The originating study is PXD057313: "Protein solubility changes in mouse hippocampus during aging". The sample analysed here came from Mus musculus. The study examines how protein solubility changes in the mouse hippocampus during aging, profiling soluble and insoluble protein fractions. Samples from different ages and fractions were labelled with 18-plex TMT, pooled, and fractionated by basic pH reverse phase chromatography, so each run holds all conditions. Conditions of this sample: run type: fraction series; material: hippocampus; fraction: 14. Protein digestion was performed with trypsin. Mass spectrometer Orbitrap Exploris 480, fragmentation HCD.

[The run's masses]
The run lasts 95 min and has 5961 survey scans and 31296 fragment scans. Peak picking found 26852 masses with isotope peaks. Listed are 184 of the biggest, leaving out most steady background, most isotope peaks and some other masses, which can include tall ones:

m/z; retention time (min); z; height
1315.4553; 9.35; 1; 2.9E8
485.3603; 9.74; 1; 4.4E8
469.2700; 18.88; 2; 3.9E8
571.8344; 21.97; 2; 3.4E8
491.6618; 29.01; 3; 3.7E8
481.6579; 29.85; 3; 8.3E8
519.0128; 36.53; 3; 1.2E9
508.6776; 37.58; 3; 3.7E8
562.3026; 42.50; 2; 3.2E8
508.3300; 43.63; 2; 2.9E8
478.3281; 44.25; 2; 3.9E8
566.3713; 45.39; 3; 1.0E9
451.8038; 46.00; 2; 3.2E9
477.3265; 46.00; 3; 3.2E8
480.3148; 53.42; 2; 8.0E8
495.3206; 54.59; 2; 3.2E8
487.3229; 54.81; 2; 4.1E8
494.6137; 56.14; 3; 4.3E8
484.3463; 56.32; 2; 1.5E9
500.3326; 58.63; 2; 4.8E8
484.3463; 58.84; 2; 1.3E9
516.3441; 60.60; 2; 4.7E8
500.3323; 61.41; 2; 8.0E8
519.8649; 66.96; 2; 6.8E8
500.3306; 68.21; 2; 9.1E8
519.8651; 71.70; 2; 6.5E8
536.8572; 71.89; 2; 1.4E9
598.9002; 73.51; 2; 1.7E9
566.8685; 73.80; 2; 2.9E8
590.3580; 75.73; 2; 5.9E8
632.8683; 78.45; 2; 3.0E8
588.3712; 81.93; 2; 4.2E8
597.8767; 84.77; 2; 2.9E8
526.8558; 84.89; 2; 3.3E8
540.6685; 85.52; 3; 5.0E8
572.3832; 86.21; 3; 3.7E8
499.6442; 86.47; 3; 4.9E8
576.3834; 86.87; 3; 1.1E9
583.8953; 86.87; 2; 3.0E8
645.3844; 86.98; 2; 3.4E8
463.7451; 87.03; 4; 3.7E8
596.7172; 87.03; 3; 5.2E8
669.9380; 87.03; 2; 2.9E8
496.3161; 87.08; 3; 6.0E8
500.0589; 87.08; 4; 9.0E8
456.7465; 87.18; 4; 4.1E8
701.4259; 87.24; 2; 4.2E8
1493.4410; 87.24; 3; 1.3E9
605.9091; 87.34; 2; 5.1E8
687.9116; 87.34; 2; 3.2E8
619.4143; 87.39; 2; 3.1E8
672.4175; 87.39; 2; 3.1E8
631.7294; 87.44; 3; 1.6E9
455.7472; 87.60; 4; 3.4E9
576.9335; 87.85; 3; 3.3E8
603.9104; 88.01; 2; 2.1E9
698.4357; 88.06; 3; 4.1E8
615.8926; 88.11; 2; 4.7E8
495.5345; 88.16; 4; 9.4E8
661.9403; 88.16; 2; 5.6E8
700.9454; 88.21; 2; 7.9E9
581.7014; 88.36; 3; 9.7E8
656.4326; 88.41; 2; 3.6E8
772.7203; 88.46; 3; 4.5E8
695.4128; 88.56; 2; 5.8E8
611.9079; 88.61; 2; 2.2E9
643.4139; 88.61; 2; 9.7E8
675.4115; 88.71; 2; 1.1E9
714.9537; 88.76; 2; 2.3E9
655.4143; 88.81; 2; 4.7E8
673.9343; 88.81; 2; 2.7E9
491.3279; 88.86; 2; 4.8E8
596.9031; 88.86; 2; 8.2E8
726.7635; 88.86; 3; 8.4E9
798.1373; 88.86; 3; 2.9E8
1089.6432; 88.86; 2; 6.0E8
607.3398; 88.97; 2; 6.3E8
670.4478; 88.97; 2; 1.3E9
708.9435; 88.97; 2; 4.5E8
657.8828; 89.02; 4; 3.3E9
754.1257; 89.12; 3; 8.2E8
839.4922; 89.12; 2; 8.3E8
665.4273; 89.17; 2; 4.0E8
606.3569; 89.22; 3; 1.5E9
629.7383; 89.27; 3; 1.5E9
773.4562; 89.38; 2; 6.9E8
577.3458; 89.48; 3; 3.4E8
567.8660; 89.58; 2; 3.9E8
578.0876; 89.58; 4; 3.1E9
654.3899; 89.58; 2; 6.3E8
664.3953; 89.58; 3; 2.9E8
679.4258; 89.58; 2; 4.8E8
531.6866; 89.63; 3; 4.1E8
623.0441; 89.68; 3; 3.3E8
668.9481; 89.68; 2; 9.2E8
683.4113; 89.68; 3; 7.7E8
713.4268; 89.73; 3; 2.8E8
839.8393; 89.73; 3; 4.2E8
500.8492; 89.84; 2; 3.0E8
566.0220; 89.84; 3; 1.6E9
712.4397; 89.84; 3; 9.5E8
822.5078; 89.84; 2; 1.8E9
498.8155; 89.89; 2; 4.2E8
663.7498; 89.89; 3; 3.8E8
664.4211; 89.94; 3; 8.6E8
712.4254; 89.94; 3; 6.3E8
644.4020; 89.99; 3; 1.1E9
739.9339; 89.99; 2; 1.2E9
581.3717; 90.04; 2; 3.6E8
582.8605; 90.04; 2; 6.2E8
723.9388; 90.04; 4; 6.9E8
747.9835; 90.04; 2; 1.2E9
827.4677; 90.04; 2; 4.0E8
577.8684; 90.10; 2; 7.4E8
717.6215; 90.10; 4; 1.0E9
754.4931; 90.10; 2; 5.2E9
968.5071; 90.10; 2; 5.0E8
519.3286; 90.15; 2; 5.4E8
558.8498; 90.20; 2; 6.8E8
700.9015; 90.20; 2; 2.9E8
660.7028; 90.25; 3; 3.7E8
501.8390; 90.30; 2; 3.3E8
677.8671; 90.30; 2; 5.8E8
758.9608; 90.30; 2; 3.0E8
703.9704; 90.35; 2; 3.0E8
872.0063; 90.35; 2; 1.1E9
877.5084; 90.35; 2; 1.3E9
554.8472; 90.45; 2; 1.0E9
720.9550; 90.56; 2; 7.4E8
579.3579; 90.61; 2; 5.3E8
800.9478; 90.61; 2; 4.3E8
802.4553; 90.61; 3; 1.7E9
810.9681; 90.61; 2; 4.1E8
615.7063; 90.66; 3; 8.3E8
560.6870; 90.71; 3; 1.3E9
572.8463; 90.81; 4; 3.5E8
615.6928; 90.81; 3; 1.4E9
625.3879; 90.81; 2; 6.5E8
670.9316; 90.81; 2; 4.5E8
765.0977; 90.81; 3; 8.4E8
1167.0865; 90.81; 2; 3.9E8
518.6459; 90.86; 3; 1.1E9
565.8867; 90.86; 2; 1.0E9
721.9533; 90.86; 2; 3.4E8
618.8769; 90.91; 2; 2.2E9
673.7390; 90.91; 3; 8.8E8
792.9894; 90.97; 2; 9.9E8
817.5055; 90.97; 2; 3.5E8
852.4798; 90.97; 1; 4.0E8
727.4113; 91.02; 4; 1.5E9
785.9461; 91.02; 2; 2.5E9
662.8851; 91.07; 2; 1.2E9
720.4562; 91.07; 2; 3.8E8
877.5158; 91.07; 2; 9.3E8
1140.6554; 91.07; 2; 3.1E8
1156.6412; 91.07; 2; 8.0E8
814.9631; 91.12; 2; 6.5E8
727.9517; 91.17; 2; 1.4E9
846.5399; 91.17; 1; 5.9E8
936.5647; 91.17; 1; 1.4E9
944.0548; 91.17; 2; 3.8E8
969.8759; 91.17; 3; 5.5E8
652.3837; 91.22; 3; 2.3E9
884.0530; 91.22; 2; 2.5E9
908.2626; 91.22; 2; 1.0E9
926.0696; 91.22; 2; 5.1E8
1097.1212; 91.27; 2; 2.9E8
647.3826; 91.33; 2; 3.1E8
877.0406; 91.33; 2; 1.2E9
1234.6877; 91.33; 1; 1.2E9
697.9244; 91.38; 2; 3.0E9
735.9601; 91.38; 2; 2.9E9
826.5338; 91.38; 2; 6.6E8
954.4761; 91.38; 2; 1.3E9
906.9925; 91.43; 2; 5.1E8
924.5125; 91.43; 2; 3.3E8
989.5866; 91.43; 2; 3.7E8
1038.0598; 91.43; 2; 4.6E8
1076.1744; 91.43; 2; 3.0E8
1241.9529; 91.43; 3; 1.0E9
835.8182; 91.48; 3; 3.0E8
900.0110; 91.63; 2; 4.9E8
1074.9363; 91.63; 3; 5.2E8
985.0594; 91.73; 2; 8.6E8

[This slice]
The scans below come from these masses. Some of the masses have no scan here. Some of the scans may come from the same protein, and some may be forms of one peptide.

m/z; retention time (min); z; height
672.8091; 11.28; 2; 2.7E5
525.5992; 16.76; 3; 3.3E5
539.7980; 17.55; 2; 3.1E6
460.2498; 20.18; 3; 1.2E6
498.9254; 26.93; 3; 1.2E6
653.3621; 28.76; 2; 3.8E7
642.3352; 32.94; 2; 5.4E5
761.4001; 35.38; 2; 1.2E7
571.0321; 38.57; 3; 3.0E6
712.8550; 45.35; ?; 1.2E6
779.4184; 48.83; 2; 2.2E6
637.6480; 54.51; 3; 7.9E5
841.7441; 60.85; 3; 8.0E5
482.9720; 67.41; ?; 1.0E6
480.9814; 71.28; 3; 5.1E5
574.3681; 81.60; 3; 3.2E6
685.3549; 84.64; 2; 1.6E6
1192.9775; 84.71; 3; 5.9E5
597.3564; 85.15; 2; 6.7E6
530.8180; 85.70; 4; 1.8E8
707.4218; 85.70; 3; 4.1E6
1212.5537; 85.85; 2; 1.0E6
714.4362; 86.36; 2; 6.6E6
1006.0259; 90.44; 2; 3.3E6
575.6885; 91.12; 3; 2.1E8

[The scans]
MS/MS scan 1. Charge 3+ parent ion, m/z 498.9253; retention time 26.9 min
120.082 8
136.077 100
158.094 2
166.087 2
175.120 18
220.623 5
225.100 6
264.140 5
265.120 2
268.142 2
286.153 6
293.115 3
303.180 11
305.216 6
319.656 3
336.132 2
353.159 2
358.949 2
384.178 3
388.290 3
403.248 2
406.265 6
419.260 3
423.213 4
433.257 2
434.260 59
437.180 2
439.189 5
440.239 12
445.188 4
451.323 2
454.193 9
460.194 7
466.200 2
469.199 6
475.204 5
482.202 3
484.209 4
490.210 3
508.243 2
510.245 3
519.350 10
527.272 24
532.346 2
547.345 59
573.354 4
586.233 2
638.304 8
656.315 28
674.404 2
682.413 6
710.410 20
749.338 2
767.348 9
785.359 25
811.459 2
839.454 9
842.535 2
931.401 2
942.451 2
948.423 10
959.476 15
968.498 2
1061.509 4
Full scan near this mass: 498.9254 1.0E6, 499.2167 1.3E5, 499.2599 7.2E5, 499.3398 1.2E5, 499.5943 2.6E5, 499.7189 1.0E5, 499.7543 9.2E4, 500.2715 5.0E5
Suggested sequence: [+304.2071]-ELYEESHQR
Match confidence: 0.99
Source protein: E3 ubiquitin-protein ligase TTC3 (Ttc3, O88196)
Fragment annotation: 136.077 imm(Y); 158.094 y1-NH3; 175.120 y1; 220.623 y3++; 225.100 internal SH; 264.140 y4++; 265.120 internal YE-CO; 286.153 y2-NH3; 293.115 internal YE; 303.180 y2; 305.216 whole tag; 319.656 y5-H2O++; 353.159 internal SHQ; 384.178 y6-H2O++; 406.265 a1; 423.213 y3-NH3; 434.260 b1; 440.239 y3; 466.200 y7-NH3++; 482.202 internal ESHQ; 510.245 y4-NH3; 519.350 a2; 527.272 y4; 547.345 b2; 638.304 y5-H2O; 656.315 y5; 682.413 a3; 710.410 b3; 767.348 y6-H2O; 785.359 y6; 811.459 a4; 839.454 b4; 931.401 y7-NH3; 948.423 y7; 968.498 b5; 1061.509 y8

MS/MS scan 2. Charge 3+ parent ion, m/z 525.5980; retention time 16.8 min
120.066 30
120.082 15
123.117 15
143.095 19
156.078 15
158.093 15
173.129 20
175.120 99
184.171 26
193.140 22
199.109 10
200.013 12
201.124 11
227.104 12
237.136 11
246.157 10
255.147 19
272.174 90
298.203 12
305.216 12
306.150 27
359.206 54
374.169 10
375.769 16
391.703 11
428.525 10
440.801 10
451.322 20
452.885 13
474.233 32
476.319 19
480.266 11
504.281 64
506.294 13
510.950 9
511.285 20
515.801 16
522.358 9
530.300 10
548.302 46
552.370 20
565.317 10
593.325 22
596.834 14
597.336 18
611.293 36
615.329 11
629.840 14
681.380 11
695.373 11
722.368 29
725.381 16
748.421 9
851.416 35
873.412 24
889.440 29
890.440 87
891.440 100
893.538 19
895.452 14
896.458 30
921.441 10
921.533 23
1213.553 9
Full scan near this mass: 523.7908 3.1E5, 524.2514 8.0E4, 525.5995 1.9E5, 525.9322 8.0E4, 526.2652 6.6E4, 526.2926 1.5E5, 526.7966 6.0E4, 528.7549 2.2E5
Suggested sequence: [+304.2071]-GGSSEELHDSPR
Match confidence: 0.99
Source protein: Hepatoma-derived growth factor-related protein 2 (Hdgfl2, Q3UMU9)
Fragment annotation: 158.093 y1-NH3; 175.120 y1; 255.147 y2-NH3; 272.174 y2; 305.216 whole tag; 306.150 y5++; 359.206 y3; 474.233 y4; 506.294 b3; 593.325 b4; 611.293 y5; 722.368 b5; 851.416 b6; 1213.553 y11

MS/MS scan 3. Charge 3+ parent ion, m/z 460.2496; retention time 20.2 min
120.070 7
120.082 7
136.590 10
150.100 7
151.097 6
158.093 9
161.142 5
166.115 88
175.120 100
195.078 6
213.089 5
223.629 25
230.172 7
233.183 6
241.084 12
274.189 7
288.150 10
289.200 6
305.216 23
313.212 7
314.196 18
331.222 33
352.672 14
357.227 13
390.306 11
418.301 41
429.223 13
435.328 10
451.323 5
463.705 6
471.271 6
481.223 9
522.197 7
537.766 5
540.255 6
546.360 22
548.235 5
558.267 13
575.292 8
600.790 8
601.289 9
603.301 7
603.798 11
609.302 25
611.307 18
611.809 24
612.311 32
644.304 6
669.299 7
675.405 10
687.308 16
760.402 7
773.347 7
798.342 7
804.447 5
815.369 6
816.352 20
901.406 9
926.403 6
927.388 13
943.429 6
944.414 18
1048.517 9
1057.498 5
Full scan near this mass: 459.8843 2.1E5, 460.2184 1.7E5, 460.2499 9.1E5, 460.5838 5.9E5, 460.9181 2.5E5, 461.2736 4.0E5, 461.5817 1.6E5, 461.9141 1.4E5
Suggested sequence: [+304.2071]-LQEEEDRR
Match confidence: 0.99
Source protein: Ubiquitin carboxyl-terminal hydrolase MINDY-2 (Mindy2, Q6PDI6)
Fragment annotation: 158.093 y1-NH3; 166.115 y2++; 175.120 y1; 223.629 y3++; 288.150 y4++; 305.216 whole tag; 313.212 y2-H2O; 314.196 y2-NH3; 331.222 y2; 352.672 y5++; 390.306 a1; 418.301 b1; 429.223 y3-NH3; 481.223 y7++; 546.360 b2; 558.267 y4-NH3; 575.292 y4; 675.405 b3; 687.308 y5-NH3; 804.447 b4; 815.369 y6-H2O; 816.352 y6-NH3; 943.429 y7-H2O; 944.414 y7-NH3; 1048.517 b6

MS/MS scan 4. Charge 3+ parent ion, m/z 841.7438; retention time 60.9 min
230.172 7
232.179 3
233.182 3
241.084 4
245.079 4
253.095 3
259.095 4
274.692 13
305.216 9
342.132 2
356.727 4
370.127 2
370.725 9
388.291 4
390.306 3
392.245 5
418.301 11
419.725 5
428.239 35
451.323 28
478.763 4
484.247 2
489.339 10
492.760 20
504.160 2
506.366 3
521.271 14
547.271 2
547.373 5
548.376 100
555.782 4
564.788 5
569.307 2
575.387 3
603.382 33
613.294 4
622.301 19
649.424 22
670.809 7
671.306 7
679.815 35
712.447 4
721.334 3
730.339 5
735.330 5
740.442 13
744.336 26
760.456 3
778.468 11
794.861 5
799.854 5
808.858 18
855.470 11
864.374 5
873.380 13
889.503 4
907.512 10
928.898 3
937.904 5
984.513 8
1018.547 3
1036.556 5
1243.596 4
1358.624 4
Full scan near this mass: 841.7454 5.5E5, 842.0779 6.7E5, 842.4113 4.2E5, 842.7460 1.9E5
Suggested sequence: [+304.2071]-LANHDEGSDDEEEETPK[+304.2071]
Match confidence: 0.99
Source protein: Coiled-coil and C2 domain-containing protein 1A (Cc2d1a, Q8K1A6)
Fragment annotation: 241.084 internal EE-H2O; 245.079 internal DE; 253.095 internal HD; 259.095 internal EE; 274.692 y2++; 305.216 whole tag; 370.725 b4++; 390.306 a1; 418.301 b1; 419.725 b5-NH3++; 428.239 b5++; 451.323 y1; 484.247 b6-NH3++; 489.339 b2; 492.760 b6++; 521.271 b7++; 548.376 y2; 555.782 b8-H2O++; 564.788 b8++; 575.387 a3; 603.382 b3; 613.294 b9-H2O++; 622.301 b9++; 649.424 y3; 670.809 b10-H2O++; 671.306 b10-NH3++; 679.815 b10++; 712.447 a4; 735.330 b11-H2O++; 740.442 b4; 744.336 b11++; 760.456 y4-H2O; 778.468 y4; 799.854 b12-H2O++; 808.858 b12++; 855.470 b5; 864.374 b13-H2O++; 873.380 b13++; 889.503 y5-H2O; 907.512 y5; 928.898 b14-H2O++; 937.904 b14++; 984.513 b6; 1018.547 y6-H2O; 1036.556 y6; 1243.596 b9; 1358.624 b10

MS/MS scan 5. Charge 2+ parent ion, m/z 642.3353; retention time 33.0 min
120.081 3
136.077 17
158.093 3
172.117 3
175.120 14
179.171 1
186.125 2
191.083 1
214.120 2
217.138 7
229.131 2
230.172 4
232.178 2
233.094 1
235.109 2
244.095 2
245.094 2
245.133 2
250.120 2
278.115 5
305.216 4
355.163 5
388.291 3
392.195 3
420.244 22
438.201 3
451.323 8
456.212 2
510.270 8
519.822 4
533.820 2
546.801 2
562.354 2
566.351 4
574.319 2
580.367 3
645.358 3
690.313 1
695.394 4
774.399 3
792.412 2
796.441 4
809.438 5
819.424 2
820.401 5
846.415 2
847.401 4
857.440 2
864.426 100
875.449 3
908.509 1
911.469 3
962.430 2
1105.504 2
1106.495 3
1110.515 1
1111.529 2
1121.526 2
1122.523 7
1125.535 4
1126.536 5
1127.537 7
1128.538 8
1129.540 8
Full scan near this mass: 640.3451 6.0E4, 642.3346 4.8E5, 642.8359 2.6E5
Suggested sequence: [+304.2071]-DPGAETYAR
Match confidence: 0.98
Source protein: Beta-1,4 N-acetylgalactosaminyltransferase 1 (B4galnt1, Q09200)
Fragment annotation: 136.077 imm(Y); 158.093 y1-NH3; 175.120 y1; 229.131 y2-NH3; 235.109 internal YA; 305.216 whole tag; 355.163 internal PGAE; 392.195 y3-NH3; 420.244 b1; 456.212 internal PGAET; 510.270 y4; 574.319 b3; 645.358 b4; 774.399 b5; 846.415 y8-H2O; 847.401 y8-NH3; 857.440 b6-H2O; 864.426 y8; 875.449 b6

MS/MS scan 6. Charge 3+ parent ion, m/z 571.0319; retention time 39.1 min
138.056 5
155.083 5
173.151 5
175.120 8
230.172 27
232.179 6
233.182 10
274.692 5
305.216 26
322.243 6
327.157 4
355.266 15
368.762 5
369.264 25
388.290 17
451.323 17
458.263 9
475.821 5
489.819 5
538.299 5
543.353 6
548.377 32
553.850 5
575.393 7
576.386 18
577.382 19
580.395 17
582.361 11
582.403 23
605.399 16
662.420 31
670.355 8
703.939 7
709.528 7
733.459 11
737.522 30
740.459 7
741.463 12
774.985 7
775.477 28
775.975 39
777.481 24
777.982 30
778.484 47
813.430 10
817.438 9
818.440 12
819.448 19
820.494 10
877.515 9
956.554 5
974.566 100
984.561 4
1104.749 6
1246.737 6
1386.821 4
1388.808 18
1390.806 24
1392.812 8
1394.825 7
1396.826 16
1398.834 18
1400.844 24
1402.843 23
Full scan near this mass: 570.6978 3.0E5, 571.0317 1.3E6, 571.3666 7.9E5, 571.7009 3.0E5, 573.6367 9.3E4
Suggested sequence: [+304.2071]-K[+304.2071]PGSAGGPK[+304.2071]
Match confidence: 0.99
Source protein: CLIP-associating protein 2 (Clasp2, Q8BRT1)
Fragment annotation: 274.692 y2++; 305.216 whole tag; 369.264 b1++; 451.323 y1; 489.819 b4++; 548.377 y2; 553.850 b6++; 582.361 b7++; 605.399 y3; 662.420 y4; 709.528 a1; 733.459 y5; 737.522 b1; 820.494 y6; 877.515 y7; 956.554 y8-H2O; 974.566 y8

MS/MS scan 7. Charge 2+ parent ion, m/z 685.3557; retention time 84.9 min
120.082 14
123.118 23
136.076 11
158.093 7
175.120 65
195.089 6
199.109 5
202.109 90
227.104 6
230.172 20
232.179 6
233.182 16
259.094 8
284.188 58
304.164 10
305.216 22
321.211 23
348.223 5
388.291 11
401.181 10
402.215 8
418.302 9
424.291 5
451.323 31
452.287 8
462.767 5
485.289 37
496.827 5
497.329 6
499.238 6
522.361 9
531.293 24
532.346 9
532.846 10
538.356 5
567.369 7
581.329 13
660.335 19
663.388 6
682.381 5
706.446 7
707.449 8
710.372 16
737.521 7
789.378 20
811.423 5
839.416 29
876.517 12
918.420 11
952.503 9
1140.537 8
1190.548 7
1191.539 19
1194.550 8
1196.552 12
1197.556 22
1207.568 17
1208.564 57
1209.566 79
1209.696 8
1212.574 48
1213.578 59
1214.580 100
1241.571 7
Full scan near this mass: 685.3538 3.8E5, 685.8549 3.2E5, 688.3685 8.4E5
Suggested sequence: [+304.2071]-FEEELNER
Match confidence: 0.99
Source protein: Adenylate cyclase type 2 (Adcy2, Q80TL1)
Fragment annotation: 120.082 imm(F); 158.093 y1-NH3; 175.120 y1; 304.164 y2; 305.216 whole tag; 401.181 y3-NH3; 424.291 a1; 452.287 b1; 531.293 y4; 581.329 b2; 660.335 y5; 682.381 a3; 710.372 b3; 789.378 y6; 811.423 a4; 839.416 b4; 918.420 y7; 952.503 b5

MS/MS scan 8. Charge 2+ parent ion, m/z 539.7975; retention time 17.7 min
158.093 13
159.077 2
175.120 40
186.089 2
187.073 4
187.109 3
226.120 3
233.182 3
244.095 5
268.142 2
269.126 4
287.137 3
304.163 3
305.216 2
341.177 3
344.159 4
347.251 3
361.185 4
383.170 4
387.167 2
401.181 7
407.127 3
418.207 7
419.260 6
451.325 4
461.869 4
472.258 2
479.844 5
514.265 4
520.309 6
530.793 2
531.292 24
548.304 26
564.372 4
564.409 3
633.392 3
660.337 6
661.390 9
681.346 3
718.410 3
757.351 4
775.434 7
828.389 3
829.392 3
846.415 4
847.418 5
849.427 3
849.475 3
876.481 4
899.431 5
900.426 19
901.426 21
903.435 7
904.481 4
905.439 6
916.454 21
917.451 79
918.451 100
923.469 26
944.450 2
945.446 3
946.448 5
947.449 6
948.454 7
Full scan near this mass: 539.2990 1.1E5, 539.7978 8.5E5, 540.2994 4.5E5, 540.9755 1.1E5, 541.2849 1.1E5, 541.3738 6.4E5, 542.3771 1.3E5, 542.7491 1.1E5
Suggested sequence: [+304.2071]-NEIGGER
Match confidence: 0.99
Source protein: Signal-induced proliferation-associated 1-like protein 3 (Sipa1l3, G3X9J0)
Fragment annotation: 158.093 y1-NH3; 175.120 y1; 244.095 internal GGE; 287.137 y2-NH3; 304.163 y2; 305.216 whole tag; 344.159 y3-NH3; 361.185 y3; 401.181 y4-NH3; 418.207 y4; 419.260 b1; 514.265 y5-NH3; 520.309 a2; 530.793 parent-H2O++; 531.292 y5; 548.304 b2; 633.392 a3; 660.337 y6; 661.390 b3; 718.410 b4; 775.434 b5; 876.481 a6; 904.481 b6

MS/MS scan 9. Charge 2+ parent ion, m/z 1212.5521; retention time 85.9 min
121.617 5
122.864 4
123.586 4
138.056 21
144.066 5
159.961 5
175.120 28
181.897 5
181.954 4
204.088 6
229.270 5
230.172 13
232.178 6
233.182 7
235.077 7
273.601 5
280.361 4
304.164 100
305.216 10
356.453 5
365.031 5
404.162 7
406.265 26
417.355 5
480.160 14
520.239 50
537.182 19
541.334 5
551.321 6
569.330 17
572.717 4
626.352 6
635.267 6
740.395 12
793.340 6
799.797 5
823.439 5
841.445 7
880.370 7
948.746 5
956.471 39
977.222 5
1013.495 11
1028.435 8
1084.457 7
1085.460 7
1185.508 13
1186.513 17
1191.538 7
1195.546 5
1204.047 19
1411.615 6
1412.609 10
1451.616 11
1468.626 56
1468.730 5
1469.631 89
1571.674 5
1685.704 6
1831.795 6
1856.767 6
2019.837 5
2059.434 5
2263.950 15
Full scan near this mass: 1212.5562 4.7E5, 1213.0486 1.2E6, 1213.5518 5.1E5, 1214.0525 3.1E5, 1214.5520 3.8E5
Suggested sequence: [+304.2071]-TYGNTDGPETGFSSADTDER
Match confidence: 0.99
Source protein: Cyclin-dependent kinase 12 (Cdk12, Q14AX6)
Fragment annotation: 175.120 y1; 304.164 y2; 305.216 whole tag; 406.265 b1; 520.239 y4; 541.334 a2; 551.321 b2-H2O; 569.330 b2; 626.352 b3; 635.267 y5; 740.395 b4; 793.340 y7; 823.439 b5-H2O; 841.445 b5; 880.370 y8; 956.471 b6; 1013.495 b7; 1084.457 y10; 1085.460 y10 M+1; 1185.508 y11; 1186.513 y11 M+1; 1204.047 parent-NH3++; 1411.615 y13; 1412.609 y13 M+1; 1468.626 y14; 1469.631 y14 M+1

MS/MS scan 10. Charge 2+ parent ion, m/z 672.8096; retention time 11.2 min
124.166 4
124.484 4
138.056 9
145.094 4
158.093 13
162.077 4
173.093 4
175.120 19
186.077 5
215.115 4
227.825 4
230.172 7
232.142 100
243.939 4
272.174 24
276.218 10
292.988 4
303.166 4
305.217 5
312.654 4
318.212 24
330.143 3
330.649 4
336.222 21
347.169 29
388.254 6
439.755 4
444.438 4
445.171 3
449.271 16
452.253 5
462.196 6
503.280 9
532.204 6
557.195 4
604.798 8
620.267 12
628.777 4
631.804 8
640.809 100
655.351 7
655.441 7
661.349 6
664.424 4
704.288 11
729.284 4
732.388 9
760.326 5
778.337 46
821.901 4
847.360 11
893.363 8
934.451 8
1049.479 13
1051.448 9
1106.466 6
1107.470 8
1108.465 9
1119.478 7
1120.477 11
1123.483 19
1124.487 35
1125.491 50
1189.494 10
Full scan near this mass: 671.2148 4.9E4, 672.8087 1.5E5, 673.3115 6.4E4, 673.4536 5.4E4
Suggested sequence: [+304.2071]-M[+15.9949]DGTASDDGR
Match confidence: 0.99
Source protein: CLIP-associating protein 2 (Clasp2, Q8BRT1)
Fragment annotation: 158.093 y1-NH3; 175.120 y1; 215.115 y2-NH3; 232.142 y2; 305.217 whole tag; 330.143 y3-NH3; 347.169 y3; 445.171 y4-NH3; 452.253 b1; 462.196 y4; 503.280 b2-CH4SO; 532.204 y5-NH3; 620.267 y6; 640.809 parent-CH4SO++; 661.349 b4-CH4SO; 704.288 y7-NH3; 732.388 b5-CH4SO; 760.326 y8-H2O; 778.337 y8; 893.363 y9; 934.451 b7-CH4SO; 1049.479 b8-CH4SO

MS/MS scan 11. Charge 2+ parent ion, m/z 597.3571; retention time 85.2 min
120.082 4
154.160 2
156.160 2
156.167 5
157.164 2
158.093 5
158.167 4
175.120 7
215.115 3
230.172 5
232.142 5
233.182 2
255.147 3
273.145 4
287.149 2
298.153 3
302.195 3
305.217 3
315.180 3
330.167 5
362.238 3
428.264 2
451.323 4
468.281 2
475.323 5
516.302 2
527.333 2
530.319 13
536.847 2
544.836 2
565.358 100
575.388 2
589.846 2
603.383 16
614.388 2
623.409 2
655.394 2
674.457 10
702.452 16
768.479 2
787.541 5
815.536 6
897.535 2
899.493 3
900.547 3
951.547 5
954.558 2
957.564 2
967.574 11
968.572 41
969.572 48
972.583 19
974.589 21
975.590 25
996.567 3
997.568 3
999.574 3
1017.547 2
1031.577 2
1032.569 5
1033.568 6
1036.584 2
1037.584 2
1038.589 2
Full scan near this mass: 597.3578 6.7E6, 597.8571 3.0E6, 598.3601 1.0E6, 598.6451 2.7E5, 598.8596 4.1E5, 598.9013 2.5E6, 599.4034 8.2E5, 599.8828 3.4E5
Suggested sequence: [+304.2071]-GLQVLM[+15.9949]GR
Match confidence: 0.90
Source protein: Cytoplasmic FMR1-interacting protein 2 (Cyfip2, Q5SQX6) (or a close relative)
Fragment annotation: 158.093 y1-NH3; 175.120 y1; 215.115 y2-NH3; 232.142 y2; 305.217 whole tag; 315.180 y3-CH4SO; 362.238 b1; 428.264 y4-CH4SO; 475.323 b2; 527.333 y5-CH4SO; 565.358 parent-CH4SO++; 575.388 a3; 603.383 b3; 655.394 y6-CH4SO; 674.457 a4; 702.452 b4; 768.479 y7-CH4SO; 787.541 a5; 815.536 b5

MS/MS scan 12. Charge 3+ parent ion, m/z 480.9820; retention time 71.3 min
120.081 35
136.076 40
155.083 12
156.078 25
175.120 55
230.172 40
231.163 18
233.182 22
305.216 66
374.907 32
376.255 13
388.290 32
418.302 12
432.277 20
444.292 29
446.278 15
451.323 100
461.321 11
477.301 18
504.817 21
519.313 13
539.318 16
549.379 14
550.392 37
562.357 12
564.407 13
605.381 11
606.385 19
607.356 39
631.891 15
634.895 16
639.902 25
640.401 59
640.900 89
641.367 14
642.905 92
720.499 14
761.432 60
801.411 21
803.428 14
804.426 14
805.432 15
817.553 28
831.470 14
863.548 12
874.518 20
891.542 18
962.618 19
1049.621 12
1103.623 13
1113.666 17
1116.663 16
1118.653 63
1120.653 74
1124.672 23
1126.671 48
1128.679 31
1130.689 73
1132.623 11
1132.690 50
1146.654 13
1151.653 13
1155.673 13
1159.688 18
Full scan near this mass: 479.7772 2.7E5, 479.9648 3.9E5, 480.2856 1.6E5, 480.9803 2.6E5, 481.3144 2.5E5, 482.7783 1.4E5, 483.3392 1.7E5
Suggested sequence: [+304.2071]-RYPGLVK[+304.2071]
Match confidence: 0.50
Other candidates: [+304.2071]-RYPGIVK[+304.2071] (confidence 0.50)
Source protein: Arylsulfatase J (Arsj, Q8BM89) (or a close relative)
Fragment annotation (first sequence): 136.076 imm(Y); 231.163 b1++; 305.216 whole tag; 446.278 b5++; 451.323 y1; 461.321 b1; 550.392 y2; 607.356 b2-NH3; 720.499 y4; 761.432 b4-NH3; 817.553 y5; 863.548 a5; 874.518 b5-NH3; 891.542 b5

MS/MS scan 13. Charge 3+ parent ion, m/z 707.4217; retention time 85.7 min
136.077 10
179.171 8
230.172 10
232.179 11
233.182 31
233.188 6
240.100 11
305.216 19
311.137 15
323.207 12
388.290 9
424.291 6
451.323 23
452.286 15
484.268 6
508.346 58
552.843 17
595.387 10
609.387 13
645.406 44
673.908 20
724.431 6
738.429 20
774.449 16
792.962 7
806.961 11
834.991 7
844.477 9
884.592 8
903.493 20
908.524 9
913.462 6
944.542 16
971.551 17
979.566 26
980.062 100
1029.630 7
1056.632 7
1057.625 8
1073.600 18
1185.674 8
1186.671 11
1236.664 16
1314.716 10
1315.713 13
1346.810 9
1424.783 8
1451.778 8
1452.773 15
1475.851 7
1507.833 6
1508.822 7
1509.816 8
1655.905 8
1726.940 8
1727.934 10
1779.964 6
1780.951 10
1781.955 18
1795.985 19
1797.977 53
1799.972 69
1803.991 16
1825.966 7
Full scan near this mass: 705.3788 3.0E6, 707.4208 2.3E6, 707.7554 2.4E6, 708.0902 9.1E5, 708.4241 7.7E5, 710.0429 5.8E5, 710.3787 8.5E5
Suggested sequence: [+304.2071]-FK[+304.2071]YGIEEHGK[+304.2071]
Match confidence: 0.99
Source protein: Gap junction alpha-1 protein (Gja1, P23242)
Fragment annotation: 136.077 imm(Y); 305.216 whole tag; 323.207 y3++; 424.291 a1; 451.323 y1; 452.286 b1; 508.346 y2; 552.843 b4++; 609.387 b5++; 645.406 y3; 673.908 b6++; 738.429 b7++; 774.449 y4; 806.961 b8++; 834.991 y9++; 884.592 b2; 903.493 y5; 1073.600 y7; 1236.664 y8; 1346.810 b6; 1475.851 b7

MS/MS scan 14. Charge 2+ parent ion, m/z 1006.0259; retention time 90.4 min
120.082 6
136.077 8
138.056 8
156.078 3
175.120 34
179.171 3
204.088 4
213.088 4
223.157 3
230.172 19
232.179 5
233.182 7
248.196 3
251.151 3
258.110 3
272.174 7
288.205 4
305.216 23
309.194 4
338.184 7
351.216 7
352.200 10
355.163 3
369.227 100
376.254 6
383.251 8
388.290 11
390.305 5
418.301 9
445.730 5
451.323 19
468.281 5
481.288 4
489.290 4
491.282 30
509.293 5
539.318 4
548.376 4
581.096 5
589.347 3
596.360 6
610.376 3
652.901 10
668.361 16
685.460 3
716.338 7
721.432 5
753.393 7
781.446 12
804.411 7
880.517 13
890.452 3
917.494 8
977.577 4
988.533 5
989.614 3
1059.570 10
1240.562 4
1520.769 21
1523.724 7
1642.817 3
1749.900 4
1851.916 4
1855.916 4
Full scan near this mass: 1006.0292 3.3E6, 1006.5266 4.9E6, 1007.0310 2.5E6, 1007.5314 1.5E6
Suggested sequence: [+304.2071]-ADPSELAAPELEDPPR
Match confidence: 0.99
Source protein: Calcium uptake protein 3, mitochondrial (Micu3, Q9CTY5)
Fragment annotation: 175.120 y1; 213.088 internal DP; 272.174 y2; 305.216 whole tag; 351.216 y3-H2O; 352.200 y3-NH3; 369.227 y3; 376.254 b1; 491.282 b2; 804.411 b5; 917.494 b6; 988.533 b7; 1059.570 b8; 1520.769 y14; 1642.817 b13

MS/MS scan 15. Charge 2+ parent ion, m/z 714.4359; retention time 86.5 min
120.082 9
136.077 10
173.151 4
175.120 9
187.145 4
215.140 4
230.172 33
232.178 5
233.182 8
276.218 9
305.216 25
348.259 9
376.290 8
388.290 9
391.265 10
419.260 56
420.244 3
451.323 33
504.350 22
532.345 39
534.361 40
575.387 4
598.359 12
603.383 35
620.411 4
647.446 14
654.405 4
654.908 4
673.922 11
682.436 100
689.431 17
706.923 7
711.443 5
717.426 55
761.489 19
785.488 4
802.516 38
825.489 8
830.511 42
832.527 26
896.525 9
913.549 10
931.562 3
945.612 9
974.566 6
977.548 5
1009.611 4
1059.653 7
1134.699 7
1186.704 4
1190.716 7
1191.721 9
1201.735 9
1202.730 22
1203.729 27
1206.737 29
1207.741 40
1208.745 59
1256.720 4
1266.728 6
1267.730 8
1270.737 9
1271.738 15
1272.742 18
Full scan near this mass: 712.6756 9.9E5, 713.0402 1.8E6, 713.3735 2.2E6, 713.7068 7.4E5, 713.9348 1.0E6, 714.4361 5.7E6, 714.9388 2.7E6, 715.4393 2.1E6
Suggested sequence: [+304.2071]-NIANIM[+15.9949]K[+304.2071]
Match confidence: 0.99
Source protein: ERI1 exoribonuclease 3 (Eri3, Q8C460)
Fragment annotation: 305.216 whole tag; 391.265 a1; 419.260 b1; 451.323 y1; 504.350 a2; 532.345 b2; 534.361 y2-CH4SO; 575.387 a3; 598.359 y2; 603.383 b3; 647.446 y3-CH4SO; 682.436 parent-CH4SO++; 689.431 a4; 711.443 y3; 717.426 b4; 761.489 y4-CH4SO; 802.516 a5; 825.489 y4; 830.511 b5; 832.527 y5-CH4SO; 896.525 y5; 913.549 b6-CH4SO; 945.612 y6-CH4SO; 977.548 b6; 1009.611 y6

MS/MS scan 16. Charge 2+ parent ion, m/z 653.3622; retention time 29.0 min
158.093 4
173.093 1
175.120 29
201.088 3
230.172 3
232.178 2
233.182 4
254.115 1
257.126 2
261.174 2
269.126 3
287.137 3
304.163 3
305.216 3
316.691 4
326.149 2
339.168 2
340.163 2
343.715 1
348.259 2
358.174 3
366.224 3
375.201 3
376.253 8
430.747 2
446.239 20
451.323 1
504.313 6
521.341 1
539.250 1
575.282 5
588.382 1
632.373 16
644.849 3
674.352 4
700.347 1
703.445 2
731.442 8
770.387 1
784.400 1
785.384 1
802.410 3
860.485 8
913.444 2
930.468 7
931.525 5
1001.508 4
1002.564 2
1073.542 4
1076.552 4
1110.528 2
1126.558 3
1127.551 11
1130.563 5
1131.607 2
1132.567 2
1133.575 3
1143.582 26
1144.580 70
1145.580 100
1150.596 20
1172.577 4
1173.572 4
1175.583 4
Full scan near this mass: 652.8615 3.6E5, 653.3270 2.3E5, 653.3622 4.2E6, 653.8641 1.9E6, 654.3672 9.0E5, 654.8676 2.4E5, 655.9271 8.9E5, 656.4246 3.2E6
Suggested sequence: [+304.2071]-AQQVEAAER
Match confidence: 0.99
Source protein: Plectin (Plec, Q9QXS1)
Fragment annotation: 158.093 y1-NH3; 175.120 y1; 287.137 y2-NH3; 304.163 y2; 305.216 whole tag; 348.259 a1; 358.174 y3-NH3; 375.201 y3; 376.253 b1; 446.239 y4; 504.313 b2; 575.282 y5; 632.373 b3; 644.849 parent-NH3++; 674.352 y6; 703.445 a4; 731.442 b4; 784.400 y7-H2O; 785.384 y7-NH3; 802.410 y7; 860.485 b5; 913.444 y8-NH3; 930.468 y8; 931.525 b6; 1002.564 b7; 1131.607 b8

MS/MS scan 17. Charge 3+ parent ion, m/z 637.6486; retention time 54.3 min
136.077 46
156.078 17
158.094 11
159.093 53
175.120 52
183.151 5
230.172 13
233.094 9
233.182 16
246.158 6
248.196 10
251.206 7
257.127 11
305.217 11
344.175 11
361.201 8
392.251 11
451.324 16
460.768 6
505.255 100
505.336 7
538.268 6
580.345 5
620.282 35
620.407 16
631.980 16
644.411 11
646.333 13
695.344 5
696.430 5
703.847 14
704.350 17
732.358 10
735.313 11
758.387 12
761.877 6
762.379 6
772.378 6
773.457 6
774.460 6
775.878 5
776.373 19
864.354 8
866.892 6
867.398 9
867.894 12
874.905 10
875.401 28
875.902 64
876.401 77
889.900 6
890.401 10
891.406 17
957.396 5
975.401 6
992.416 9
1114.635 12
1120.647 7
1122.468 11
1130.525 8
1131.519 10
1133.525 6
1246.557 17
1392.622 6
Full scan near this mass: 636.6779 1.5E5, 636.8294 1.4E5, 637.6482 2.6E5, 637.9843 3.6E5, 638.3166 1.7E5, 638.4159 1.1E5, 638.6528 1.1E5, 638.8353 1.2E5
Suggested sequence: [+304.2071]-SLREEQEDDGSWR
Match confidence: 0.99
Source protein: GRB10-interacting GYF protein 1 (Gigyf1, Q99MR1)
Fragment annotation: 158.094 y1-NH3; 159.093 imm(W); 175.120 y1; 305.217 whole tag; 344.175 y2-NH3; 361.201 y2; 392.251 b1; 505.255 y4; 505.336 b2; 620.282 y5; 631.980 parent-NH3+++; 644.411 b3-NH3; 646.333 b8++; 703.847 b9++; 704.350 b9++ M+1; 732.358 b10++; 735.313 y6; 773.457 b4-NH3; 775.878 b11++; 864.354 y7; 992.416 y8

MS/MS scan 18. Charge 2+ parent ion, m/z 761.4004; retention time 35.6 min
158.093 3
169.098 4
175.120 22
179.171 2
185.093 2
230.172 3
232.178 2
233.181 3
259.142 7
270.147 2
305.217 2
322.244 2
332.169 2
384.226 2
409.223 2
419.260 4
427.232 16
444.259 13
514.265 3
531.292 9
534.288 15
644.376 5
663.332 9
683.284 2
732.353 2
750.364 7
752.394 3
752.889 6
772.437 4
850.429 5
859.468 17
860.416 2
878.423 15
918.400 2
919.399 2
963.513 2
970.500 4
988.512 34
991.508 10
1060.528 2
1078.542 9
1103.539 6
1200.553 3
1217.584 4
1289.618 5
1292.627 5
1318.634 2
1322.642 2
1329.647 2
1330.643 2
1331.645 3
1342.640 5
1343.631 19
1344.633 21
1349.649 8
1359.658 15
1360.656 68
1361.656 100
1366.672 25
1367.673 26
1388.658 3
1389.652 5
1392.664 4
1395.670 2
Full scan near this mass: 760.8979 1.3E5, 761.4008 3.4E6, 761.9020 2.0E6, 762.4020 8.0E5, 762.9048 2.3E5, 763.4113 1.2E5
Suggested sequence: [+304.2071]-NDESQLSPATR
Match confidence: 0.99
Source protein: Plectin (Plec, Q9QXS1)
Fragment annotation: 158.093 y1-NH3; 175.120 y1; 259.142 y2-NH3; 270.147 internal PAT; 305.217 whole tag; 419.260 b1; 427.232 y4-NH3; 444.259 y4; 514.265 y5-NH3; 531.292 y5; 534.288 b2; 644.376 y6; 663.332 b3; 732.353 b4-H2O; 750.364 b4; 752.394 parent-H2O++; 752.889 parent-NH3++; 772.437 y7; 850.429 a5; 859.468 y8; 860.416 b5-H2O; 878.423 b5; 963.513 a6; 970.500 y9-H2O; 988.512 y9; 991.508 b6; 1060.528 b7-H2O; 1078.542 b7; 1103.539 y10; 1330.643 b10-NH3; 1331.645 b10-NH3 M+1

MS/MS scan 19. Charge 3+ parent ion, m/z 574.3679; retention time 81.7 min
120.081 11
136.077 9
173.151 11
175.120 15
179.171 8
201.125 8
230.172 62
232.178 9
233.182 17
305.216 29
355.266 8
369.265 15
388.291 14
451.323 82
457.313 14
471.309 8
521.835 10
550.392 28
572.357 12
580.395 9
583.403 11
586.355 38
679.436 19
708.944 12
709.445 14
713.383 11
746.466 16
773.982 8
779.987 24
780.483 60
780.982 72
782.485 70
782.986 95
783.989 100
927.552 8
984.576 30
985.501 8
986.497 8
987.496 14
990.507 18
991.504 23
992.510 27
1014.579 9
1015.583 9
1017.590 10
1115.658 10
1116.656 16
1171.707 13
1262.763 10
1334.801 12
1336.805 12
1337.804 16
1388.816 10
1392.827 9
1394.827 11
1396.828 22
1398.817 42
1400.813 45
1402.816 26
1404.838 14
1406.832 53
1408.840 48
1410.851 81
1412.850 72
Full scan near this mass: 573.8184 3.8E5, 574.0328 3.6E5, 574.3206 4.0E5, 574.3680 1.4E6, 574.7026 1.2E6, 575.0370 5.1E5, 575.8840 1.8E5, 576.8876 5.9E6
Suggested sequence: [+304.2071]-K[+304.2071]GFTEVK[+304.2071]
Match confidence: 0.99
Source protein: Caldesmon 1 (Cald1, E9QA15)
Fragment annotation: 120.081 imm(F); 305.216 whole tag; 369.265 b1++; 451.323 y1; 471.309 b3++; 521.835 b4++; 550.392 y2; 586.355 b5++; 679.436 y3; 780.483 y4; 927.552 y5; 984.576 y6; 1171.707 b5

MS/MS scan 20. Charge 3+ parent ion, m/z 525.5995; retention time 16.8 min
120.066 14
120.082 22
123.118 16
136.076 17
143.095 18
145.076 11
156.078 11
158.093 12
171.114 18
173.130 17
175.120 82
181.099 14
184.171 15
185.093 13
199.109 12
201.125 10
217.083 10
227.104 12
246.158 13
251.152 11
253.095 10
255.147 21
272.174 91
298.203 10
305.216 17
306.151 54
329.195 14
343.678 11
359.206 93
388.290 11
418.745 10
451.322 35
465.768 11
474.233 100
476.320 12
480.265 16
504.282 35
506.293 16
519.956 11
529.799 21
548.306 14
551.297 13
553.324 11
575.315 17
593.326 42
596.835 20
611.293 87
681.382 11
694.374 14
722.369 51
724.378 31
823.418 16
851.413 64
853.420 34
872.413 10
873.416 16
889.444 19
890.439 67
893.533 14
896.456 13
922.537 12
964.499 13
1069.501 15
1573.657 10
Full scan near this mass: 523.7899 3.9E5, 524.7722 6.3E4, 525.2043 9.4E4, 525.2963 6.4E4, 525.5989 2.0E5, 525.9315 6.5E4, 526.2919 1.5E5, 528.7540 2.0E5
Same precursor as scan 2 and at about the same time. Recurring here: scan 2's b5, b6, y1, y2, y3, y4, y5 and y5++.
Suggested sequence: [+304.2071]-GGSSEELHDSPR
Match confidence: 0.99
Source protein: Hepatoma-derived growth factor-related protein 2 (Hdgfl2, Q3UMU9)
Fragment annotation: 158.093 y1-NH3; 175.120 y1; 185.093 internal SP; 217.083 internal SE; 251.152 internal LH; 253.095 internal HD; 255.147 y2-NH3; 272.174 y2; 305.216 whole tag; 306.151 y5++; 359.206 y3; 474.233 y4; 506.293 b3; 575.315 b4-H2O; 593.326 b4; 611.293 y5; 694.374 a5; 722.369 b5; 724.378 y6; 823.418 a6; 851.413 b6; 853.420 y7; 964.499 b7; 1069.501 y9

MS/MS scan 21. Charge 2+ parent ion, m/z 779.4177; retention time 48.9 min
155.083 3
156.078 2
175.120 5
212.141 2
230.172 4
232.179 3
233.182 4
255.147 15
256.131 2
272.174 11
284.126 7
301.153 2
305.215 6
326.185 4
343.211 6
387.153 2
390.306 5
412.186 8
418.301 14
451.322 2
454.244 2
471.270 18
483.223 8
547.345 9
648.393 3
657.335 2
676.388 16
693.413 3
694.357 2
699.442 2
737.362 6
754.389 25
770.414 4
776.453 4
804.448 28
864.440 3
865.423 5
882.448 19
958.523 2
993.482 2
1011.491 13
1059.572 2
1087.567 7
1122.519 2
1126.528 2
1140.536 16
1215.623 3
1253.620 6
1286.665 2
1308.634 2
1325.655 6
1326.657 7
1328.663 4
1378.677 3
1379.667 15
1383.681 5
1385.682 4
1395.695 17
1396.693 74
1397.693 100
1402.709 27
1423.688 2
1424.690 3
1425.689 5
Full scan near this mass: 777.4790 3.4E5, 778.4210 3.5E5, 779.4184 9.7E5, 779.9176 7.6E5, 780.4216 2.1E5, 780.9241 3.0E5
Suggested sequence: [+304.2071]-LEEQPGEQAPR
Match confidence: 0.99
Source protein: Hepatoma-derived growth factor-related protein 2 (Hdgfl2, Q3UMU9)
Fragment annotation: 155.083 internal PG; 175.120 y1; 255.147 y2-NH3; 272.174 y2; 284.126 internal PGE; 305.215 whole tag; 326.185 y3-NH3; 343.211 y3; 387.153 internal EEQ; 390.306 a1; 412.186 internal EQPG; 418.301 b1; 454.244 y4-NH3; 471.270 y4; 483.223 internal PGEQA; 547.345 b2; 648.393 a3; 657.335 y6; 676.388 b3; 737.362 y7-NH3; 754.389 y7; 770.414 parent-H2O++; 776.453 a4; 804.448 b4; 864.440 y8-H2O; 865.423 y8-NH3; 882.448 y8; 958.523 b6; 993.482 y9-H2O; 1011.491 y9; 1059.572 a7; 1087.567 b7; 1122.519 y10-H2O; 1140.536 y10; 1215.623 b8; 1286.665 b9

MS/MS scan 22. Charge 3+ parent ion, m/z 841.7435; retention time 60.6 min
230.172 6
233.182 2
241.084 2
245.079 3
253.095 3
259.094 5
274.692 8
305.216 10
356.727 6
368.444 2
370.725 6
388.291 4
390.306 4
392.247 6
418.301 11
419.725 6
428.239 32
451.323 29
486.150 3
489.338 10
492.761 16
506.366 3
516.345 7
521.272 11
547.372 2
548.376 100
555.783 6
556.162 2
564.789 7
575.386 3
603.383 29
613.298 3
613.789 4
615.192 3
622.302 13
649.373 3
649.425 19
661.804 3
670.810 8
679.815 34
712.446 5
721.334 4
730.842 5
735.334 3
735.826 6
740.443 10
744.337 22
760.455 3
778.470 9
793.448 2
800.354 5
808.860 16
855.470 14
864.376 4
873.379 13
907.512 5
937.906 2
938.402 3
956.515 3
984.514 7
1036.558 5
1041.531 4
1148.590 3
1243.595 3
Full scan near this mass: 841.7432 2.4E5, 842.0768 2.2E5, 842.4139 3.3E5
Same precursor as scan 4 and at about the same time. Shared peaks include that scan's b14++, y1, y2, y2++, y3, y4, y5 and y6.
Suggested sequence: [+304.2071]-LANHDEGSDDEEEETPK[+304.2071]
Match confidence: 0.99
Source protein: Coiled-coil and C2 domain-containing protein 1A (Cc2d1a, Q8K1A6)
Fragment annotation: 241.084 internal EE-H2O; 245.079 internal DE; 253.095 internal HD; 259.094 internal EE; 274.692 y2++; 305.216 whole tag; 370.725 b4++; 390.306 a1; 418.301 b1; 419.725 b5-NH3++; 428.239 b5++; 451.323 y1; 489.338 b2; 492.761 b6++; 521.272 b7++; 548.376 y2; 555.783 b8-H2O++; 564.789 b8++; 575.386 a3; 603.383 b3; 613.298 b9-H2O++; 613.789 b9-NH3++; 622.302 b9++; 649.425 y3; 670.810 b10-H2O++; 679.815 b10++; 712.446 a4; 735.334 b11-H2O++; 735.826 b11-NH3++; 740.443 b4; 744.337 b11++; 760.455 y4-H2O; 778.470 y4; 808.860 b12++; 855.470 b5; 864.376 b13-H2O++; 873.379 b13++; 907.512 y5; 937.906 b14++; 938.402 b14++ M+1; 956.515 a6; 984.514 b6; 1036.558 y6; 1041.531 b7; 1243.595 b9

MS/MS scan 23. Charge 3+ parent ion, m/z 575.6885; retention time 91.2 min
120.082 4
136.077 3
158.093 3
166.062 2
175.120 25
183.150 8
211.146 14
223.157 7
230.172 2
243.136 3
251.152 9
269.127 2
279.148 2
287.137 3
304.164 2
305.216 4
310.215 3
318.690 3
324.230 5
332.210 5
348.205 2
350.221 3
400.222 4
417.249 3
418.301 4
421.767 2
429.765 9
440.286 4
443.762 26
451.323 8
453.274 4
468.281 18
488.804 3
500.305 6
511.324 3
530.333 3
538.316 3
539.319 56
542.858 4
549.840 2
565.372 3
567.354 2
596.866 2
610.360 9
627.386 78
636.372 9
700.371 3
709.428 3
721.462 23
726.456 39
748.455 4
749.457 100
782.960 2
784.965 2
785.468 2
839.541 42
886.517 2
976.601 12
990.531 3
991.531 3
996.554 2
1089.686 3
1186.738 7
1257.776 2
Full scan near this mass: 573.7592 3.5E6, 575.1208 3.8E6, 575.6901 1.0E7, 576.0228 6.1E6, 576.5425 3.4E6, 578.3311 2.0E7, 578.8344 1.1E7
Suggested sequence: [+304.2071]-YAPLHLVPLIER
Match confidence: 0.99
Source protein: Cytoplasmic FMR1-interacting protein 2 (Cyfip2, Q5SQX6) (or a close relative)
Fragment annotation: 136.077 imm(Y); 158.093 y1-NH3; 175.120 y1; 183.150 internal PL-CO; 211.146 internal PL; 223.157 internal LH-CO; 243.136 internal IE; 251.152 internal LH; 287.137 y2-NH3; 304.164 y2; 305.216 whole tag; 310.215 internal LVP; 324.230 internal PLI; 348.205 internal PLH; 350.221 internal HLV; 400.222 y3-NH3; 417.249 y3; 440.286 a1; 443.762 b5++; 453.274 internal PLIE; 468.281 b1; 488.804 y8++; 500.305 b6++; 511.324 a2; 530.333 y4; 539.319 b2; 549.840 b7++; 610.360 y5-NH3; 627.386 y5; 636.372 b3; 709.428 y6-NH3; 721.462 a4; 726.456 y6; 749.457 b4; 839.541 y7; 886.517 b5; 976.601 y8; 1089.686 y9; 1186.738 y10; 1257.776 y11

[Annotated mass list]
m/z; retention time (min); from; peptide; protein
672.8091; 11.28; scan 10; [+304.2071]-M[+15.9949]DGTASDDGR; Clasp2
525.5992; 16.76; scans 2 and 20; [+304.2071]-GGSSEELHDSPR; Hdgfl2
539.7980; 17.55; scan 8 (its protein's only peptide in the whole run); [+304.2071]-NEIGGER; Sipa1l3 (rests on one peptide)
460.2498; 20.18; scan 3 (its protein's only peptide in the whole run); [+304.2071]-LQEEEDRR; Mindy2 (rests on one peptide)
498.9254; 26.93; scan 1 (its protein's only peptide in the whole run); [+304.2071]-ELYEESHQR; Ttc3 (rests on one peptide)
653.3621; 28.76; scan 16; [+304.2071]-AQQVEAAER; Plec
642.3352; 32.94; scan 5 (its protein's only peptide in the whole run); [+304.2071]-DPGAETYAR; B4galnt1 (rests on one peptide)
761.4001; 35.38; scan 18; [+304.2071]-NDESQLSPATR; Plec
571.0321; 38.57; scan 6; [+304.2071]-K[+304.2071]PGSAGGPK[+304.2071]; Clasp2
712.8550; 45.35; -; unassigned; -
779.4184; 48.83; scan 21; [+304.2071]-LEEQPGEQAPR; Hdgfl2
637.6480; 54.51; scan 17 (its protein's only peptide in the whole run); [+304.2071]-SLREEQEDDGSWR; Gigyf1 (rests on one peptide)
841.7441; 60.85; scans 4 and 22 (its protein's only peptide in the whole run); [+304.2071]-LANHDEGSDDEEEETPK[+304.2071]; Cc2d1a (rests on one peptide)
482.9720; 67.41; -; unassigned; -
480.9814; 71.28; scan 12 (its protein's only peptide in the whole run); [+304.2071]-RYPGLVK[+304.2071] (I or L uncertain); Arsj (or a close relative) (rests on one peptide)
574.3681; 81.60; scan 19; [+304.2071]-K[+304.2071]GFTEVK[+304.2071]; Cald1
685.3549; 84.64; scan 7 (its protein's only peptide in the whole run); [+304.2071]-FEEELNER; Adcy2 (rests on one peptide)
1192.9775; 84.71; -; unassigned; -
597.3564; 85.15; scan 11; [+304.2071]-GLQVLM[+15.9949]GR; Cyfip2 (or a close relative)
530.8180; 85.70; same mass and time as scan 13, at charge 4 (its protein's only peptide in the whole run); [+304.2071]-FK[+304.2071]YGIEEHGK[+304.2071]; Gja1 (rests on one peptide)
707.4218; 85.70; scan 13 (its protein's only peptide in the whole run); [+304.2071]-FK[+304.2071]YGIEEHGK[+304.2071]; Gja1 (rests on one peptide)
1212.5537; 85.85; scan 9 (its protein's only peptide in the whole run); [+304.2071]-TYGNTDGPETGFSSADTDER; Cdk12 (rests on one peptide)
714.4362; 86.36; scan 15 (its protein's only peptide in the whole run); [+304.2071]-NIANIM[+15.9949]K[+304.2071]; Eri3 (rests on one peptide)
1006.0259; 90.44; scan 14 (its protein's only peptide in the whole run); [+304.2071]-ADPSELAAPELEDPPR; Micu3 (rests on one peptide)
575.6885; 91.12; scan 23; [+304.2071]-YAPLHLVPLIER; Cyfip2 (or a close relative)

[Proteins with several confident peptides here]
- Scans 2, 20 and 21: 2 peptides of Hepatoma-derived growth factor-related protein 2 (Hdgfl2, Q3UMU9). These scans cover residues 572-582 and 626-637 of its 669 residues.
- Scans 6 and 10: 2 peptides of CLIP-associating protein 2 (Clasp2, Q8BRT1). These scans cover residues 50-58 and 421-430 of its 1286 residues.
- Scans 11 and 23: 2 peptides of Cytoplasmic FMR1-interacting protein 2 (Cyfip2, Q5SQX6). These scans cover residues 459-466 and 1053-1064 of its 1253 residues. Each could also come from a close relative.
- Scans 16 and 18: 2 peptides of Plectin (Plec, Q9QXS1). These scans cover residues 722-732 and 1582-1590 of its 4691 residues.